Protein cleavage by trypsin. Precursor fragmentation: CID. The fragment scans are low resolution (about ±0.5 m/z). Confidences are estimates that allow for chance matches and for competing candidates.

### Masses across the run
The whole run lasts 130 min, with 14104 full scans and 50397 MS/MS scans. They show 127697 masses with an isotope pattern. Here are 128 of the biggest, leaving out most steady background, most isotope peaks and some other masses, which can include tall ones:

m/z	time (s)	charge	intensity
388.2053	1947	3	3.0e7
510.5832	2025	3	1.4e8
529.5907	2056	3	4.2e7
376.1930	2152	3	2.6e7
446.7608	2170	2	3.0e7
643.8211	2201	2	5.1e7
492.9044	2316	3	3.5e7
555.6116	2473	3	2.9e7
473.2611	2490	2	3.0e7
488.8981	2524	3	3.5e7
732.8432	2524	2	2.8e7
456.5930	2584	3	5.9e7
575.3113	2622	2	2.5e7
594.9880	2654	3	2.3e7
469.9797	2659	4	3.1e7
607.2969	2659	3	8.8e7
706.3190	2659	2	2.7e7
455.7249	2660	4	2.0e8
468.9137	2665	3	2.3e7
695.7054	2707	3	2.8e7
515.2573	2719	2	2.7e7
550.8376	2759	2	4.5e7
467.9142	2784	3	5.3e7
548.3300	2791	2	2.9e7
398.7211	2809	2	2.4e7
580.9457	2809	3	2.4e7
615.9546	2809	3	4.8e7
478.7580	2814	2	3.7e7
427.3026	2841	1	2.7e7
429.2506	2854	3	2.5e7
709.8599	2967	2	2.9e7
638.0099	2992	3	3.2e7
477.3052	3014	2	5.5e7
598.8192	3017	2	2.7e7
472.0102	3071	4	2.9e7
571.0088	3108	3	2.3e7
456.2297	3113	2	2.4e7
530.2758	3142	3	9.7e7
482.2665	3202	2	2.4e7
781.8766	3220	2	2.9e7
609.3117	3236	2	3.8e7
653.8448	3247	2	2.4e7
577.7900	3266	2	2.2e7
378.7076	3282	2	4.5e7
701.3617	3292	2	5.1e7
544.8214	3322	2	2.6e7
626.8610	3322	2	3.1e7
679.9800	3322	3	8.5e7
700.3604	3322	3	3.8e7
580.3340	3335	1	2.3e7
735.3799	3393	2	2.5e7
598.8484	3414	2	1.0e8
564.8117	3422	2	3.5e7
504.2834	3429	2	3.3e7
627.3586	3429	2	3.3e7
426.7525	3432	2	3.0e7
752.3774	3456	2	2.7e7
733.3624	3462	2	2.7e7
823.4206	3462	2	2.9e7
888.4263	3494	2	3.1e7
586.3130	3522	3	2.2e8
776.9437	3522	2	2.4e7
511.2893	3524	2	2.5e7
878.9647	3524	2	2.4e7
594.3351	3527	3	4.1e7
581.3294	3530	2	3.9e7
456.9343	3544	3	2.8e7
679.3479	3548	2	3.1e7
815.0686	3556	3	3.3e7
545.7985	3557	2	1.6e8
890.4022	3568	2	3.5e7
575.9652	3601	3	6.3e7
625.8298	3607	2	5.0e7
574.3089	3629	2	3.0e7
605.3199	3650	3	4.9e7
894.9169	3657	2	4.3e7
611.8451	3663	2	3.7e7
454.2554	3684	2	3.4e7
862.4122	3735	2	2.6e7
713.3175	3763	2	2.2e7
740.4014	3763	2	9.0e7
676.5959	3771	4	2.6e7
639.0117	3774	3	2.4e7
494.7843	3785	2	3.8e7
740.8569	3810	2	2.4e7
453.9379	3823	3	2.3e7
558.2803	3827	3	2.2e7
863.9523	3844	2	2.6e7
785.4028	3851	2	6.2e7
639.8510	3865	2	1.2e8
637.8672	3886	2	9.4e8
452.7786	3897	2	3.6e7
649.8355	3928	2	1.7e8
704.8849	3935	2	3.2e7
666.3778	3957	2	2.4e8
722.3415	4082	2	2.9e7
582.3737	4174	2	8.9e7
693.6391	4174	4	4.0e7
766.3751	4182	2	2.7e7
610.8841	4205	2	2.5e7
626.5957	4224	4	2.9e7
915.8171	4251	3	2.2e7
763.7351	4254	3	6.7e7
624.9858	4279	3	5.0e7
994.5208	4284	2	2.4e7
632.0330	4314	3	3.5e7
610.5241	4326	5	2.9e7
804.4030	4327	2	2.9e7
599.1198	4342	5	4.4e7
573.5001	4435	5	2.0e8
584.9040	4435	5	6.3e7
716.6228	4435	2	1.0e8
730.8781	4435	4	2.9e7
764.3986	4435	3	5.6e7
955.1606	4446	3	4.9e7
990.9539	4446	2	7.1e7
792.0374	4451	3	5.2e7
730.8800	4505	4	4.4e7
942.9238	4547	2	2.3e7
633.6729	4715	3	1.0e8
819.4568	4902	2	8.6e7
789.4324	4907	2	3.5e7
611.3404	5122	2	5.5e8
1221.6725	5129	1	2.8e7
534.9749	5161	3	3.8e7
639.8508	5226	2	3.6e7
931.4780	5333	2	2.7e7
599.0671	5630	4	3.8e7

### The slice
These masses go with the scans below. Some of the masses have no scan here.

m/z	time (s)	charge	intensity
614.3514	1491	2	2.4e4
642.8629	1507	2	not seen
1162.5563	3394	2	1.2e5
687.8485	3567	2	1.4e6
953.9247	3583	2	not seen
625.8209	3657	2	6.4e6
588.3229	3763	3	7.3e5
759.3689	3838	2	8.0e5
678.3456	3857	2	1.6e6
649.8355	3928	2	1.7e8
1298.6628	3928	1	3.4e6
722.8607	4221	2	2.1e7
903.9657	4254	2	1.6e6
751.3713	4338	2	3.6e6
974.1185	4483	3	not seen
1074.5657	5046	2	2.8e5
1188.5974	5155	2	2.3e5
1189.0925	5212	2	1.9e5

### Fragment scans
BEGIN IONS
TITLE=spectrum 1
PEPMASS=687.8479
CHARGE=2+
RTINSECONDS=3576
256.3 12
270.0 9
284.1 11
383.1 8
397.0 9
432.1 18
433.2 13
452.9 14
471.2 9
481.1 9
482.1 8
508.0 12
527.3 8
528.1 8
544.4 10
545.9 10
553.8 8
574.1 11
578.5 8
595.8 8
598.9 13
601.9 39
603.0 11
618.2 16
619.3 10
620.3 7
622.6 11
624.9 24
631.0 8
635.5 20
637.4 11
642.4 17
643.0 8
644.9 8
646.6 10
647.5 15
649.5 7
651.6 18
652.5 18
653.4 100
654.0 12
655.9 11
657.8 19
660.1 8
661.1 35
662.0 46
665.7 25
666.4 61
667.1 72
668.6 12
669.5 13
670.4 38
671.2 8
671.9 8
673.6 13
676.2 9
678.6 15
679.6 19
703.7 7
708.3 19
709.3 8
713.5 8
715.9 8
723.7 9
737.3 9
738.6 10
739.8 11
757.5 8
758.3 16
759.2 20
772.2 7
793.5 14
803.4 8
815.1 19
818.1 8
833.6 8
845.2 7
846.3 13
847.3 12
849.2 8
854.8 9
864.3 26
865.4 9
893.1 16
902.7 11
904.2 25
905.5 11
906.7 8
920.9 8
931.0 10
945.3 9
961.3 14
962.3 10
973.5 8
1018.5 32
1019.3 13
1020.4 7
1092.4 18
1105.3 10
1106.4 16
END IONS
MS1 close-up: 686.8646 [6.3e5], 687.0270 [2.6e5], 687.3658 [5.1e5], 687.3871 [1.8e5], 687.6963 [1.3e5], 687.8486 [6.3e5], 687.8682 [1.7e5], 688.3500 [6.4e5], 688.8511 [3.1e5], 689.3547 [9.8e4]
Sequence: (+57.02)-DPSGGPVSLDFVK (confidence 0.75); D(+57.02)PSGGPVSLDFVK (confidence 0.10)
Positional isomers that this scan does not fully resolve.
Peak labels (first sequence): 270.0 = b2; 471.2 = b5; 508.0 = y4; 601.9 = y12^2+; 667.1 = b7; 678.6 = precursor-H2O^2+; 708.3 = y6; 709.3 = y6 isotope; 849.2 = b9-H2O; 961.3 = y9; 962.3 = y9 isotope; 1018.5 = y10; 1019.3 = y10 isotope; 1105.3 = y11

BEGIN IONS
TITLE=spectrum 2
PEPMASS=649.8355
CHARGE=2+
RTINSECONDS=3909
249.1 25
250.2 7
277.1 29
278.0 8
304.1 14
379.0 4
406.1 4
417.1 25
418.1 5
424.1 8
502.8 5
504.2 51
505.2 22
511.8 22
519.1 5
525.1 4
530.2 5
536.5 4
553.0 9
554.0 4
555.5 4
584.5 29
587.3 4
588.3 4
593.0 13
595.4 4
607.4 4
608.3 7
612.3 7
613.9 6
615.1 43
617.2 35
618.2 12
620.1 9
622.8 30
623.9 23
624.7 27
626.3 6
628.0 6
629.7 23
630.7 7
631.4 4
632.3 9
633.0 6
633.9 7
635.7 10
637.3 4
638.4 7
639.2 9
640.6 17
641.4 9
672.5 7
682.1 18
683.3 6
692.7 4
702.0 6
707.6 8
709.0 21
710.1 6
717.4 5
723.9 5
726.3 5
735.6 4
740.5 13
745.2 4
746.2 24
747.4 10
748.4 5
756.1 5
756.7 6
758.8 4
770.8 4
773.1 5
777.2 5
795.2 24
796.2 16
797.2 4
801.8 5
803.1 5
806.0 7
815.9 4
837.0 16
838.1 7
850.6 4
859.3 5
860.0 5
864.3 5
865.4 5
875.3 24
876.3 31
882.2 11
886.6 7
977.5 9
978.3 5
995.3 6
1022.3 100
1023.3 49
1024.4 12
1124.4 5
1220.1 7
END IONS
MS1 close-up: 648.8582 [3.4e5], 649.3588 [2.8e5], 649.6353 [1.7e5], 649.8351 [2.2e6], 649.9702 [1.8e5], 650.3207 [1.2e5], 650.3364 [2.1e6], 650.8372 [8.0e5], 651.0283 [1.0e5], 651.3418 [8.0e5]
Sequence: LYFEELSLER (confidence 0.99)
Peak labels: 249.1 = a2; 277.1 = b2; 304.1 = y2; 406.1 = b3-H2O; 417.1 = y3; 418.1 = y3 isotope; 424.1 = b3; 504.2 = y4; 505.2 = y4 isotope; 511.8 = y8^2+; 525.1 = a4; 553.0 = b4; 554.0 = b4 isotope; 617.2 = y5; 618.2 = y5 isotope; 640.6 = precursor-H2O^2+; 682.1 = b5; 746.2 = y6; 747.4 = y6 isotope; 777.2 = b6-H2O; 795.2 = b6; 864.3 = b7-H2O; 875.3 = y7; 882.2 = b7; 995.3 = b8; 1022.3 = y8; 1023.3 = y8 isotope; 1124.4 = b9

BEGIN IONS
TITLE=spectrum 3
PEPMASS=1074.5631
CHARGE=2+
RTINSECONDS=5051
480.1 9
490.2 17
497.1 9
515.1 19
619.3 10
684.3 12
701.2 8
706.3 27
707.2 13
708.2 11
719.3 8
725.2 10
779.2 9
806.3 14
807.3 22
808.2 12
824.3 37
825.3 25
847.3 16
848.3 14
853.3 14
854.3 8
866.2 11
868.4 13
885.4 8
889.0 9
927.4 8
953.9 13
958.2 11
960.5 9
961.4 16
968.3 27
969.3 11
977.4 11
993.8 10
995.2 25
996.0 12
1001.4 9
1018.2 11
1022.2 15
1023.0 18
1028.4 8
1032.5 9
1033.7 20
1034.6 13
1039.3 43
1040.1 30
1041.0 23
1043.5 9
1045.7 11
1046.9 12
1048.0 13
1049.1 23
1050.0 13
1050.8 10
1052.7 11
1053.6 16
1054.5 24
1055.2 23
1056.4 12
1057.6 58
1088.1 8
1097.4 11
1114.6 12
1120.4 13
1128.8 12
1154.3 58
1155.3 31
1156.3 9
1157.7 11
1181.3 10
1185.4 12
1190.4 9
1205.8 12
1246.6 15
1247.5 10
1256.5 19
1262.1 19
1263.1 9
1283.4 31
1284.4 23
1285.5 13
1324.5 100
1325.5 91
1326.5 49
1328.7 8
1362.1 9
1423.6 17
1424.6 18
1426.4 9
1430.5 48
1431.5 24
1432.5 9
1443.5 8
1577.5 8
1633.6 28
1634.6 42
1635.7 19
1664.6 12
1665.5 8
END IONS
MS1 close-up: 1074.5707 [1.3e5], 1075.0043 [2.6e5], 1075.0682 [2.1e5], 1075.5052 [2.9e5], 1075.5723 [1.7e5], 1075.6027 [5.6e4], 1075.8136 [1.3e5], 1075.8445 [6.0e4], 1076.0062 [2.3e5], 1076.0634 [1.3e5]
Sequence: (+57.02)-GIGETPIVPLGVSYIDDFAK (confidence 0.65)
Peak labels: 480.1 = y4; 497.1 = b5-H2O; 515.1 = b5; 725.2 = b7; 806.3 = b8-H2O; 824.3 = b8; 853.3 = y7-H2O; 854.3 = y7-H2O isotope; 958.2 = y8; 1039.3 = y9-H2O; 1057.6 = y9; 1114.6 = y10; 1190.4 = b12; 1324.5 = y12; 1325.5 = y12 isotope; 1423.6 = y13; 1424.6 = y13 isotope; 1633.6 = y15

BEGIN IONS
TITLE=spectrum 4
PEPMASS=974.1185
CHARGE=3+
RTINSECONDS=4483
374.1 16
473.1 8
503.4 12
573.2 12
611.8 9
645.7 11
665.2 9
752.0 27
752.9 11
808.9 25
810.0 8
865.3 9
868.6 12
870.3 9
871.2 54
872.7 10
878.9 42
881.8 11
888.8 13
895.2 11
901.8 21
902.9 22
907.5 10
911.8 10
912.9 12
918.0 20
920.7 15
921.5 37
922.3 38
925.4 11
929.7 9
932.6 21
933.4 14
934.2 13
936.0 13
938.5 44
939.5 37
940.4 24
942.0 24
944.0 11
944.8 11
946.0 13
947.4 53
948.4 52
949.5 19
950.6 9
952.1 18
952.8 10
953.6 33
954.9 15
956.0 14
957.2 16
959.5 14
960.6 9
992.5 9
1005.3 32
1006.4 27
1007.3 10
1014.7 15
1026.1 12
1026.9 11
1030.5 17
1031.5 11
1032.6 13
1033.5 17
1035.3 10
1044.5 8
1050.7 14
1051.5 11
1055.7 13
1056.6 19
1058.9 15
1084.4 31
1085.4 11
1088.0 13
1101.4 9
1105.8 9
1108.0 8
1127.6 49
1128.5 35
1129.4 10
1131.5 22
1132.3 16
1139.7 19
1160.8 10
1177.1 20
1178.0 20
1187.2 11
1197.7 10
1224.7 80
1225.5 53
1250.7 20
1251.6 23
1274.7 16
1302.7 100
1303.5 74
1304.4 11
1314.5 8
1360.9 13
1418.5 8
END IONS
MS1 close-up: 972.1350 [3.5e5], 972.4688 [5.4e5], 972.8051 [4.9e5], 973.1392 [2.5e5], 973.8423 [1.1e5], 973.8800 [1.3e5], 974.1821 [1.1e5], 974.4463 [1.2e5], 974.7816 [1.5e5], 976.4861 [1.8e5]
Sequence: (+57.02)-C(+57.02)VGVGESDGSIWNPDGIDPKELEDFK (confidence 0.70)
Peak labels: 374.1 = b3; 473.1 = b4; 752.0 = y13^2+; 808.9 = y14^2+; 1005.3 = b10 or y8; 1030.5 = y18^2+; 1088.0 = y19^2+; 1131.5 = y20^2+; 1224.7 = y22^2+; 1302.7 = y24^2+; 1418.5 = b13

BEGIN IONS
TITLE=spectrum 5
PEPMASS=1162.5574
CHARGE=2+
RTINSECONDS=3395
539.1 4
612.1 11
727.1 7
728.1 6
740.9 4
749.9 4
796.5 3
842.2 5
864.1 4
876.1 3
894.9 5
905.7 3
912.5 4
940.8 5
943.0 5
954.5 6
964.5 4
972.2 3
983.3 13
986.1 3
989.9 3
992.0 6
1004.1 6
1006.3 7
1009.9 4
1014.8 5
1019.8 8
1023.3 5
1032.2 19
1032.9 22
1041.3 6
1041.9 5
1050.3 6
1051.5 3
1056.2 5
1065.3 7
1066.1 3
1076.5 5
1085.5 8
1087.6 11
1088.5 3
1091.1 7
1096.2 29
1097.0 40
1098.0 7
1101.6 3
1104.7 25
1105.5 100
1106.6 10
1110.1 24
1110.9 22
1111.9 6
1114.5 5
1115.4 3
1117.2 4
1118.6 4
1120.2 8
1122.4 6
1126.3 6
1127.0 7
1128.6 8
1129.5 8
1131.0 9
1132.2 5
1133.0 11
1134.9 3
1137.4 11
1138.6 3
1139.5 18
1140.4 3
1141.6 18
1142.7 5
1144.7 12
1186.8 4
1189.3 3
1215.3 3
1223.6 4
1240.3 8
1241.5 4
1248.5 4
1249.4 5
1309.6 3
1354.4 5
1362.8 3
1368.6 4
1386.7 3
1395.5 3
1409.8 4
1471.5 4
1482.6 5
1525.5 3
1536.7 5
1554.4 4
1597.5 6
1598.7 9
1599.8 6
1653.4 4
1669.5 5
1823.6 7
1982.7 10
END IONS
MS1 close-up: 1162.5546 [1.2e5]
Sequence: (+57.02)-GVNTGAVGSYIYDKDPEGTVQP (confidence 0.90)
Peak labels: 1032.2 = b20-H2O^2+; 1076.5 = b11; 1085.5 = y10; 1097.0 = y21-H2O^2+; 1105.5 = y21^2+; 1248.5 = y11; 1482.6 = b14

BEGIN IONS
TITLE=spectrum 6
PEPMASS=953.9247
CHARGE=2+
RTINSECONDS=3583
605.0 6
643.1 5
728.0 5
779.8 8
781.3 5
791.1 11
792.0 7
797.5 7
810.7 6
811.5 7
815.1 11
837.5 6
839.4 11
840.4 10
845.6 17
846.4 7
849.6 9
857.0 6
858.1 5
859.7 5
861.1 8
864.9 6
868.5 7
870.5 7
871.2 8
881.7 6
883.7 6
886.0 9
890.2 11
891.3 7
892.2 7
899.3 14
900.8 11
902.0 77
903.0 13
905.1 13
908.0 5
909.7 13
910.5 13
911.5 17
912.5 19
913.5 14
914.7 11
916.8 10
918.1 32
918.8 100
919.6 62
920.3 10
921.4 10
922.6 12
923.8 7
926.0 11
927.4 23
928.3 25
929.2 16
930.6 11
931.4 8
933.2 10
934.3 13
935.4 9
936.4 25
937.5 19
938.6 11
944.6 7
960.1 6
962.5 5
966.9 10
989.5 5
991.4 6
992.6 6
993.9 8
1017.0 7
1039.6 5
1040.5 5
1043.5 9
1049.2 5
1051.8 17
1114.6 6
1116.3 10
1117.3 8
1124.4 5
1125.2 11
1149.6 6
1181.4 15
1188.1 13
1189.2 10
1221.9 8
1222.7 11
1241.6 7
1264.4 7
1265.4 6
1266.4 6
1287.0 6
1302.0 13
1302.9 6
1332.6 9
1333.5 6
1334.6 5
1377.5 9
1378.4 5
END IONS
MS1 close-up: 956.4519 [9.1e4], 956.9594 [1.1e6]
Sequence: no peptide assigned

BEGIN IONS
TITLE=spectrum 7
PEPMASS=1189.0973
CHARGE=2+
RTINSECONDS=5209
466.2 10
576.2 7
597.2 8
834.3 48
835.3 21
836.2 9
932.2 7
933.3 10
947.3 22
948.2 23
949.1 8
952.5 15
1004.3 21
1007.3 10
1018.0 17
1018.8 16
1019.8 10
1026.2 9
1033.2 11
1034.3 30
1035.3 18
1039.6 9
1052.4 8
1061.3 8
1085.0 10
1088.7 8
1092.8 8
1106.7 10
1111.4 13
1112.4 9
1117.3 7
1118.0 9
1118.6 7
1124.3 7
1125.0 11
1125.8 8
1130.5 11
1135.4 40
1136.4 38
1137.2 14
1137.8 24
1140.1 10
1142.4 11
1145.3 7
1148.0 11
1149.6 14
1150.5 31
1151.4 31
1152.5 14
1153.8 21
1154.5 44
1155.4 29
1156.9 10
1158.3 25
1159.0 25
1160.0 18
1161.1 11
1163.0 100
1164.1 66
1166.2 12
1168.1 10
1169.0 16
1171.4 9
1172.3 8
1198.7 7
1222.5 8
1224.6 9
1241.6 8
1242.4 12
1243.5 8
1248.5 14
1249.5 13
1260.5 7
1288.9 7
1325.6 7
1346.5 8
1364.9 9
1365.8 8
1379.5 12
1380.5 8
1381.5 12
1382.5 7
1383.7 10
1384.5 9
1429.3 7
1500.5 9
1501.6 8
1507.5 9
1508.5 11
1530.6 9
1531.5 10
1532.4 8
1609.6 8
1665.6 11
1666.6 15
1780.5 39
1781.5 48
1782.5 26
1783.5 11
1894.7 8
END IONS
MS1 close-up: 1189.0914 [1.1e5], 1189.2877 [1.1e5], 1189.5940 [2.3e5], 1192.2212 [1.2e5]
Sequence: EGLALIN(+0.98)GTQMITSLGC(+57.02)EALER (confidence 0.50); EGLALINGTQ(+0.98)MITSLGC(+57.02)EALER (confidence 0.25)
Positional isomers that this scan does not fully resolve.
Peak labels (first sequence): 466.2 = b5-H2O; 597.2 = b6; 834.3 = y7; 835.3 = y7 isotope; 947.3 = y8; 1034.3 = y9; 1035.3 = y9 isotope; 1039.6 = y19^2+; 1111.4 = b11-H2O; 1117.3 = y10-H2O; 1124.3 = y21^2+; 1135.4 = y10; 1242.4 = b12; 1243.5 = b12 isotope; 1248.5 = y11; 1249.5 = y11 isotope; 1325.6 = b13-H2O; 1379.5 = y12; 1380.5 = y12 isotope; 1507.5 = y13; 1665.6 = y15; 1780.5 = y16; 1781.5 = y16 isotope

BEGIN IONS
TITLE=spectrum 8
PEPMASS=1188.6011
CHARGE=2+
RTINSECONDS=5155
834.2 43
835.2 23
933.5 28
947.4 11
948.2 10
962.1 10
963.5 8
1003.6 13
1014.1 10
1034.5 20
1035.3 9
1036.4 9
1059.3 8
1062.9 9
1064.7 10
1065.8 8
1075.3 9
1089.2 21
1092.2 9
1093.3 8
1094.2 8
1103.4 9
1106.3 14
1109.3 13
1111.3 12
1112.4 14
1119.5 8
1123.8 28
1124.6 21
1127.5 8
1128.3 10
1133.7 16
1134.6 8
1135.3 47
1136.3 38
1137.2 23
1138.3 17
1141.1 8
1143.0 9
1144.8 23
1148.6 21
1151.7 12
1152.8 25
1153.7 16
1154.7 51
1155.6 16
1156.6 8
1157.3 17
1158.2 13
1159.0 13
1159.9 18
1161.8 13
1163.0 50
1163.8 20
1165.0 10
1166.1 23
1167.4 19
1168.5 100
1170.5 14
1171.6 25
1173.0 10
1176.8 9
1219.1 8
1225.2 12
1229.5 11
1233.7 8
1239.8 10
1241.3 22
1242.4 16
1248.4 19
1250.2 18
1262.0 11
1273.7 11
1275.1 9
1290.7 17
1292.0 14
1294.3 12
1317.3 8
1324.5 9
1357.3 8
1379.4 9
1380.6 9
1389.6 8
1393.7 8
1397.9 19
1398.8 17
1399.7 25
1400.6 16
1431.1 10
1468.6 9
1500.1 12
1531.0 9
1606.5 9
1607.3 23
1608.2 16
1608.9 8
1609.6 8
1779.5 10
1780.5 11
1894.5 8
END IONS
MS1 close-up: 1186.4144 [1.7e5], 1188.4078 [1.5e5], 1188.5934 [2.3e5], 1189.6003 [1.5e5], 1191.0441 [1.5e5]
Sequence: EGLALINGTQMITSLGC(+57.02)EALER (confidence 0.90)
Peak labels: 834.2 = y7; 835.2 = y7 isotope; 947.4 = y8; 1135.3 = y10; 1136.3 = y10 isotope; 1248.4 = y11; 1324.5 = b13-H2O; 1379.4 = y12

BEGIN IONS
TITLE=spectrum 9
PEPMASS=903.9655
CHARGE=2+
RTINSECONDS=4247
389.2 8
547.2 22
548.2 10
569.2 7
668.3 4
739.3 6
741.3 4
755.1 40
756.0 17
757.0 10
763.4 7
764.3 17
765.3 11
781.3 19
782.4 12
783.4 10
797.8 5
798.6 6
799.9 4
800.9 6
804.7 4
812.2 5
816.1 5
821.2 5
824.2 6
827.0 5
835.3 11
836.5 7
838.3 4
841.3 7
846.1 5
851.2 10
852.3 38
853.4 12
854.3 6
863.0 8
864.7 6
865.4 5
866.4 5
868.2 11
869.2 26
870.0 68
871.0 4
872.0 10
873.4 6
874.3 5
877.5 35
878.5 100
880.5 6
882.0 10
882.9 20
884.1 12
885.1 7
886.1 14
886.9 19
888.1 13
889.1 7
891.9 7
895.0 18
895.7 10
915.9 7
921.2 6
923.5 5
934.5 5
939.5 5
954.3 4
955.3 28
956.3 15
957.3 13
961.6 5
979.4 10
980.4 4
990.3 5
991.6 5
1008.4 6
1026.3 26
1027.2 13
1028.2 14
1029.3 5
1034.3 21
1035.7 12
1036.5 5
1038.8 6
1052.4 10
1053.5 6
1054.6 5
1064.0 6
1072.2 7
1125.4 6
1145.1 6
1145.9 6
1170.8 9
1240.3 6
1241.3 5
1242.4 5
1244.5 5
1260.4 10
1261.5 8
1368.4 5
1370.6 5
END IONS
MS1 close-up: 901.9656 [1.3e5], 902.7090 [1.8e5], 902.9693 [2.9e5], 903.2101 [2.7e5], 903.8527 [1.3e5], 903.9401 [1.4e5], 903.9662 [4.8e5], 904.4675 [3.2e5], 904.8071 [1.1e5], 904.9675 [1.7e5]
Sequence: unidentified

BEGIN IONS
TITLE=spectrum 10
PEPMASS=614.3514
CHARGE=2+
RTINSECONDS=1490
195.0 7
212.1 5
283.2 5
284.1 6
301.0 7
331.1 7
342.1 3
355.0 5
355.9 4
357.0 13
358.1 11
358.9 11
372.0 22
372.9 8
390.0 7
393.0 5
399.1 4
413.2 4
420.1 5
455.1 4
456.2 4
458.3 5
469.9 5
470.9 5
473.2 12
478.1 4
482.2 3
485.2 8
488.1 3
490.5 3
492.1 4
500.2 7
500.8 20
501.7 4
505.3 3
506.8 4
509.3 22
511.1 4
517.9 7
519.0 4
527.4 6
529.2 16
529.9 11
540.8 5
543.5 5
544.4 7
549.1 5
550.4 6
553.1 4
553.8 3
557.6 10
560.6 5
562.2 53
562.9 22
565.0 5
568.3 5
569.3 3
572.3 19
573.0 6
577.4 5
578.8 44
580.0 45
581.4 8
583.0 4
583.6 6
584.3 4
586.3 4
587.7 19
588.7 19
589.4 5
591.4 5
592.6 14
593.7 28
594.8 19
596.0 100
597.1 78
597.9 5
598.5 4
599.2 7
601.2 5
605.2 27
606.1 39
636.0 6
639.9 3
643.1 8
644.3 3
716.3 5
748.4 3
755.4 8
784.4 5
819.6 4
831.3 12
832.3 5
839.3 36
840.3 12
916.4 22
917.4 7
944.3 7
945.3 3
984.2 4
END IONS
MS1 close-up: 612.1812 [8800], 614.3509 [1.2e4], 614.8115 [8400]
Sequence: AVLIDKDQTPK (confidence 0.99)
Peak labels: 284.1 = b3; 358.9 = y6^2+; 473.2 = y4; 529.2 = y9^2+; 578.8 = y10^2+; 605.2 = precursor-H2O^2+; 716.3 = y6; 755.4 = b7; 831.3 = y7; 832.3 = y7 isotope

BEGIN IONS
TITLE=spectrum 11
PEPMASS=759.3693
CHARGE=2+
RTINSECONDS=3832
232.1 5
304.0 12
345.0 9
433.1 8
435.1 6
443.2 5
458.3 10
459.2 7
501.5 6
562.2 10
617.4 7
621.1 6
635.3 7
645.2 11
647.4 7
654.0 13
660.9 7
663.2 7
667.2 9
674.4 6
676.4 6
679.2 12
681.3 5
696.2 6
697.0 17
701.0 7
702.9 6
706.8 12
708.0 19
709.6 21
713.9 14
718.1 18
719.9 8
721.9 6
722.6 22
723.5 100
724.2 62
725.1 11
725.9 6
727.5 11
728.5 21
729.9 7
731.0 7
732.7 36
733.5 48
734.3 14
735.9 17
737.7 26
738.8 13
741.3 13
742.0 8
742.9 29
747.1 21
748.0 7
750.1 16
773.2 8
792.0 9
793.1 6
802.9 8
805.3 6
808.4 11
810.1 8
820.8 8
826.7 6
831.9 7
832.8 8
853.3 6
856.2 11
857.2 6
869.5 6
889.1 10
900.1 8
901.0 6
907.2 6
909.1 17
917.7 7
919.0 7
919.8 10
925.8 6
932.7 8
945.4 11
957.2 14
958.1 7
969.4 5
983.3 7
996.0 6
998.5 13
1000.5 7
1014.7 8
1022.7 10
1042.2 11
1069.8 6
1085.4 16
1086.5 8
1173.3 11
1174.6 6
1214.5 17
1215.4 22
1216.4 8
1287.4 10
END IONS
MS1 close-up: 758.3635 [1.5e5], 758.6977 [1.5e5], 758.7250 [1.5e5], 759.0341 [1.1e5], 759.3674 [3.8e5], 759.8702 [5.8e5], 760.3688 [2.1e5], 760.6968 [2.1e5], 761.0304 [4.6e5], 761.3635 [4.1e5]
Sequence: (+57.02)-VM(+15.99)EETFSYLLGR (confidence 0.40)
Peak labels: 232.1 = y2; 304.0 = b2; 345.0 = y3; 433.1 = b3; 458.3 = y4; 562.2 = b4; 621.1 = y5; 635.3 = a5; 645.2 = b5-H2O; 663.2 = b5; 681.3 = y11^2+; 750.1 = precursor-H2O^2+; 792.0 = b6-H2O; 810.1 = b6; 1042.2 = b8-H2O; 1085.4 = y9; 1086.5 = y9 isotope; 1173.3 = b9; 1214.5 = y10

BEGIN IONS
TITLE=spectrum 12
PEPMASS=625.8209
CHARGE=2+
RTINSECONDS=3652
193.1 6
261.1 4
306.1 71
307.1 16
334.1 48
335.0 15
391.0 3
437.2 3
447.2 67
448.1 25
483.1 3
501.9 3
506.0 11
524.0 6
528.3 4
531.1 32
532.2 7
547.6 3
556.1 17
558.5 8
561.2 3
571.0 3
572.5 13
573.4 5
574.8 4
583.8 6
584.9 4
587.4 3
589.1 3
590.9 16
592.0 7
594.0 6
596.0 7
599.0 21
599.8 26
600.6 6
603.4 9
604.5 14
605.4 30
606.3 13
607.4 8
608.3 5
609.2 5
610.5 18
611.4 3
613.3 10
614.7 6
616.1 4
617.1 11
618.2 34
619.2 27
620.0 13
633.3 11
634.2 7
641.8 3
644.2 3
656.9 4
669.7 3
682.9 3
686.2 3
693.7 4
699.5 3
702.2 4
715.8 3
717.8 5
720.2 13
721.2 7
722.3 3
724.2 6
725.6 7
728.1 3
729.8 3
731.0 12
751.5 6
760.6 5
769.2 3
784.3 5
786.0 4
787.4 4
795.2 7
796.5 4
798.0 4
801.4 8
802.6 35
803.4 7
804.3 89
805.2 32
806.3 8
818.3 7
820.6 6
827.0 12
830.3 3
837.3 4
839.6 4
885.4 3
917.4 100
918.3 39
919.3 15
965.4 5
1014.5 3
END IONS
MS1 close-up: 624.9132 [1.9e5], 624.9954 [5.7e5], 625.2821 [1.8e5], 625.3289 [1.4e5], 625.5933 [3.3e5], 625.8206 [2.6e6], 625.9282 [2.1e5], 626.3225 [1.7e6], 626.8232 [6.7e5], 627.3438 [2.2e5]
Sequence: (+57.02)-YIIWSPVC(+57.02)R (confidence 0.70)
Peak labels: 306.1 = a2; 334.1 = b2; 447.2 = b3; 448.1 = b3 isotope; 531.1 = y4; 532.2 = y4 isotope; 618.2 = y5; 633.3 = b4; 702.2 = b5-H2O; 720.2 = b5; 721.2 = b5 isotope; 804.3 = y6; 805.2 = y6 isotope; 917.4 = y7; 918.3 = y7 isotope

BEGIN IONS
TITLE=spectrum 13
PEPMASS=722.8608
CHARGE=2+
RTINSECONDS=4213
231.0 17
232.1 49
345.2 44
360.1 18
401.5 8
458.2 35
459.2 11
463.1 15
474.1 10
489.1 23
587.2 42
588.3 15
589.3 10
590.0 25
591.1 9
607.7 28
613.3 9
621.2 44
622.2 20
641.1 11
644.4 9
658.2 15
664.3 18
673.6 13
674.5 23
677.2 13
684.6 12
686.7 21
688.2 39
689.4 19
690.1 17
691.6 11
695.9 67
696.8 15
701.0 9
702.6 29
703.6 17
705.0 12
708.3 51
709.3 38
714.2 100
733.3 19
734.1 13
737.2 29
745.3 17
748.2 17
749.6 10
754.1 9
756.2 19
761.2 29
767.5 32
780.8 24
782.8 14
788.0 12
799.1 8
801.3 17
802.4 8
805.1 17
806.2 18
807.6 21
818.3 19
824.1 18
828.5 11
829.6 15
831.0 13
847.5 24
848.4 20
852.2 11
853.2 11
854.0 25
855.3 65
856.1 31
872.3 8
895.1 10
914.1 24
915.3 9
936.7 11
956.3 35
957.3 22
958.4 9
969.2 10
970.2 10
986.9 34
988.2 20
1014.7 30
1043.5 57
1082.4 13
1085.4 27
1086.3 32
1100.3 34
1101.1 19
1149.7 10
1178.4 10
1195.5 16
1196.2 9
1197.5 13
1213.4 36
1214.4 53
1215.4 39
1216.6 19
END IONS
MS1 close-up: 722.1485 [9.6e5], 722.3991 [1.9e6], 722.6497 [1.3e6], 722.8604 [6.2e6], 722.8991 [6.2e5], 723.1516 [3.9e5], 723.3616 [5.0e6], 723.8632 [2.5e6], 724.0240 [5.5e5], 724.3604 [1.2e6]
Sequence: VMEETFSYLLGR (confidence 0.99)
Peak labels: 231.0 = b2; 232.1 = y2; 345.2 = y3; 360.1 = b3; 458.2 = y4; 459.2 = y4 isotope; 489.1 = b4; 590.0 = b5; 591.1 = b5 isotope; 607.7 = y10^2+; 621.2 = y5; 622.2 = y5 isotope; 708.3 = y6; 737.2 = b6; 806.2 = b7-H2O; 824.1 = b7; 855.3 = y7; 856.1 = y7 isotope; 956.3 = y8; 957.3 = y8 isotope; 969.2 = b8-H2O; 1082.4 = b9-H2O; 1085.4 = y9; 1100.3 = b9; 1101.1 = b9 isotope; 1195.5 = b10-H2O; 1213.4 = b10; 1214.4 = y10; 1215.4 = y10 isotope

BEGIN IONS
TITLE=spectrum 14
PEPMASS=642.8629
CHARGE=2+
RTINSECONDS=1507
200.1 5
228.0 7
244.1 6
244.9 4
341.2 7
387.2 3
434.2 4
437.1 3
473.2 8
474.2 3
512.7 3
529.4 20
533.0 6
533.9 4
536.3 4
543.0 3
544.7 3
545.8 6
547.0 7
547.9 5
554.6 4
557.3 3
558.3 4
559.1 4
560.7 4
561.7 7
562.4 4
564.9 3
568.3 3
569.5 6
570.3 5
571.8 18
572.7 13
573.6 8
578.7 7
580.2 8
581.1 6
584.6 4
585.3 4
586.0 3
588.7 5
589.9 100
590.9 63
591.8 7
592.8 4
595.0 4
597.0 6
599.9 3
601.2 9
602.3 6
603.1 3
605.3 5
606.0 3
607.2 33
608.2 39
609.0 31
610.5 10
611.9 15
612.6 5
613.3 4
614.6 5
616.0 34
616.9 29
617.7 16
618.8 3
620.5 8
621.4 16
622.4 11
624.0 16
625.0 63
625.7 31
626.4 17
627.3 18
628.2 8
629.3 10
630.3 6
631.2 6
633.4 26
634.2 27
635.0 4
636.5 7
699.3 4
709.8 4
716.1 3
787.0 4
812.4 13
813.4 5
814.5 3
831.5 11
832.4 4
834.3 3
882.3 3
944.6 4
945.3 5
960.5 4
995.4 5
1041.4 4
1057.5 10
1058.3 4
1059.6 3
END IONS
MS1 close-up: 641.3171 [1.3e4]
Sequence: (+57.02)-AVLIDKDQTPK (confidence 0.30)
Peak labels: 200.1 = a2; 228.0 = b2; 244.1 = y2; 341.2 = b3; 473.2 = y4; 529.4 = y9^2+; 699.3 = y6-NH3; 812.4 = b7; 831.5 = y7; 832.4 = y7 isotope; 944.6 = y8; 1041.4 = b9; 1057.5 = y9

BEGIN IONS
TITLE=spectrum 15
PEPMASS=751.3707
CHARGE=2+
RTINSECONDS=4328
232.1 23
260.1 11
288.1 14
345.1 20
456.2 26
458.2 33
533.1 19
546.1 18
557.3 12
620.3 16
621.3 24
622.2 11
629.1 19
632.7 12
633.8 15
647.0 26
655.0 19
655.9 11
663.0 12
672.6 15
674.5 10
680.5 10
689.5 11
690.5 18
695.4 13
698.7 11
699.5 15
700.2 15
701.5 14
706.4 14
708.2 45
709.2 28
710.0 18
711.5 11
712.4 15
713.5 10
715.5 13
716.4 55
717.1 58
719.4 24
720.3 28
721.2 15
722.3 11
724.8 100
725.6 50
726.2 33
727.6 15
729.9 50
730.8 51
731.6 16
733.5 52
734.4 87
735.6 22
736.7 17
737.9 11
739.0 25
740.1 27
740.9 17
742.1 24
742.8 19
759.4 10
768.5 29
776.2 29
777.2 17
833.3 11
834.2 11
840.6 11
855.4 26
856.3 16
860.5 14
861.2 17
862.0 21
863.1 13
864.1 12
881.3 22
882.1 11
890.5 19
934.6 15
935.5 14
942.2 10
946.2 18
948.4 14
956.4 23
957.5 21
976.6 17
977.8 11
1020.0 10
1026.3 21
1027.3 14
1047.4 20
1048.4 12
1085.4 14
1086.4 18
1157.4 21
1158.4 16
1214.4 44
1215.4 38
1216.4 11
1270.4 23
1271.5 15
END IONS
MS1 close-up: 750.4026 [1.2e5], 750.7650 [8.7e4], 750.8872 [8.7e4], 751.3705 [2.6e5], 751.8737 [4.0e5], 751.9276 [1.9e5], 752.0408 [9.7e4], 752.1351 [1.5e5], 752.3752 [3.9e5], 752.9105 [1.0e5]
Sequence: (+57.02)-VMEETFSYLLGR (confidence 0.45); VM(+57.02)EETFSYLLGR (confidence 0.20)
Positional isomers that this scan does not fully resolve.
Peak labels (first sequence): 232.1 = y2; 260.1 = a2; 288.1 = b2; 345.1 = y3; 458.2 = y4; 546.1 = b4; 621.3 = y5; 622.2 = y5 isotope; 629.1 = b5-H2O; 647.0 = b5; 708.2 = y6; 776.2 = b6-H2O; 777.2 = b6-H2O isotope; 855.4 = y7; 856.3 = y7 isotope; 881.3 = b7; 882.1 = b7 isotope; 956.4 = y8; 1026.3 = b8-H2O; 1027.3 = b8-H2O isotope; 1085.4 = y9; 1157.4 = b9; 1158.4 = b9 isotope; 1214.4 = y10; 1215.4 = y10 isotope; 1270.4 = b10; 1271.5 = b10 isotope

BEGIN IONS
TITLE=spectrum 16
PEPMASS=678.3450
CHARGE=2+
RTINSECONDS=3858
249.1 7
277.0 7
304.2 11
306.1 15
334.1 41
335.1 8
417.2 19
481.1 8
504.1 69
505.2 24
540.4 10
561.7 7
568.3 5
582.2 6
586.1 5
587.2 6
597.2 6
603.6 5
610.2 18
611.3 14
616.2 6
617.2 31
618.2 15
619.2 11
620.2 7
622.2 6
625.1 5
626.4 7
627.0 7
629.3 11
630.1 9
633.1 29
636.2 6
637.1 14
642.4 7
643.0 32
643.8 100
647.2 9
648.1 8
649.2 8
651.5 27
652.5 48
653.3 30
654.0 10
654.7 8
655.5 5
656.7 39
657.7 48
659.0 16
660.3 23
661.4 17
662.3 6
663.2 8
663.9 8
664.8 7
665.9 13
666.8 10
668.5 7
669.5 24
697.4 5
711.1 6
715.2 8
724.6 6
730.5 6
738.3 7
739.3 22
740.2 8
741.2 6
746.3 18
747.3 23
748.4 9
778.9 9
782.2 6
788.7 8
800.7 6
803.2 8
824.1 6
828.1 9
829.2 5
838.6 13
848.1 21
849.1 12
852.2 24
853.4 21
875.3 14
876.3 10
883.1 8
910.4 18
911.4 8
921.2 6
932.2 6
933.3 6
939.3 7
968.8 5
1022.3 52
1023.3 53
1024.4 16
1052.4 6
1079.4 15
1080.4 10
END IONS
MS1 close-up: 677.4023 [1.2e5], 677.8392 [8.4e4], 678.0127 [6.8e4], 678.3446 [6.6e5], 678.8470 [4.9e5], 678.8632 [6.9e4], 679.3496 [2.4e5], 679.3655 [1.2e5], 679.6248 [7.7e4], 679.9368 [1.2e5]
Sequence: unidentified

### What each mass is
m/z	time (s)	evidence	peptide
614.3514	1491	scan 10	AVLIDKDQTPK
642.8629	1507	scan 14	(+57.02)-AVLIDKDQTPK (only a guess)
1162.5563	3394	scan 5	(+57.02)-GVNTGAVGSYIYDKDPEGTVQP
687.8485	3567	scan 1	(+57.02)-DPSGGPVSLDFVK (site uncertain)
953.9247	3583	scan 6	no label
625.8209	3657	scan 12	(+57.02)-YIIWSPVC(+57.02)R (uncertain)
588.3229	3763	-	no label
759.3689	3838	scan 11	(+57.02)-VM(+15.99)EETFSYLLGR (only a guess)
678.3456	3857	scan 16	no label
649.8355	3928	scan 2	LYFEELSLER
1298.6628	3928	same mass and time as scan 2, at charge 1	LYFEELSLER
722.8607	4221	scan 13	VMEETFSYLLGR
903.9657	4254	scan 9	no label
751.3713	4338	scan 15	(+57.02)-VMEETFSYLLGR (only a guess)
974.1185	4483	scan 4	(+57.02)-C(+57.02)VGVGESDGSIWNPDGIDPKELEDFK (uncertain)
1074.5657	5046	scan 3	(+57.02)-GIGETPIVPLGVSYIDDFAK (uncertain)
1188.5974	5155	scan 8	EGLALINGTQMITSLGC(+57.02)EALER
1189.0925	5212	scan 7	EGLALIN(+0.98)GTQMITSLGC(+57.02)EALER (uncertain)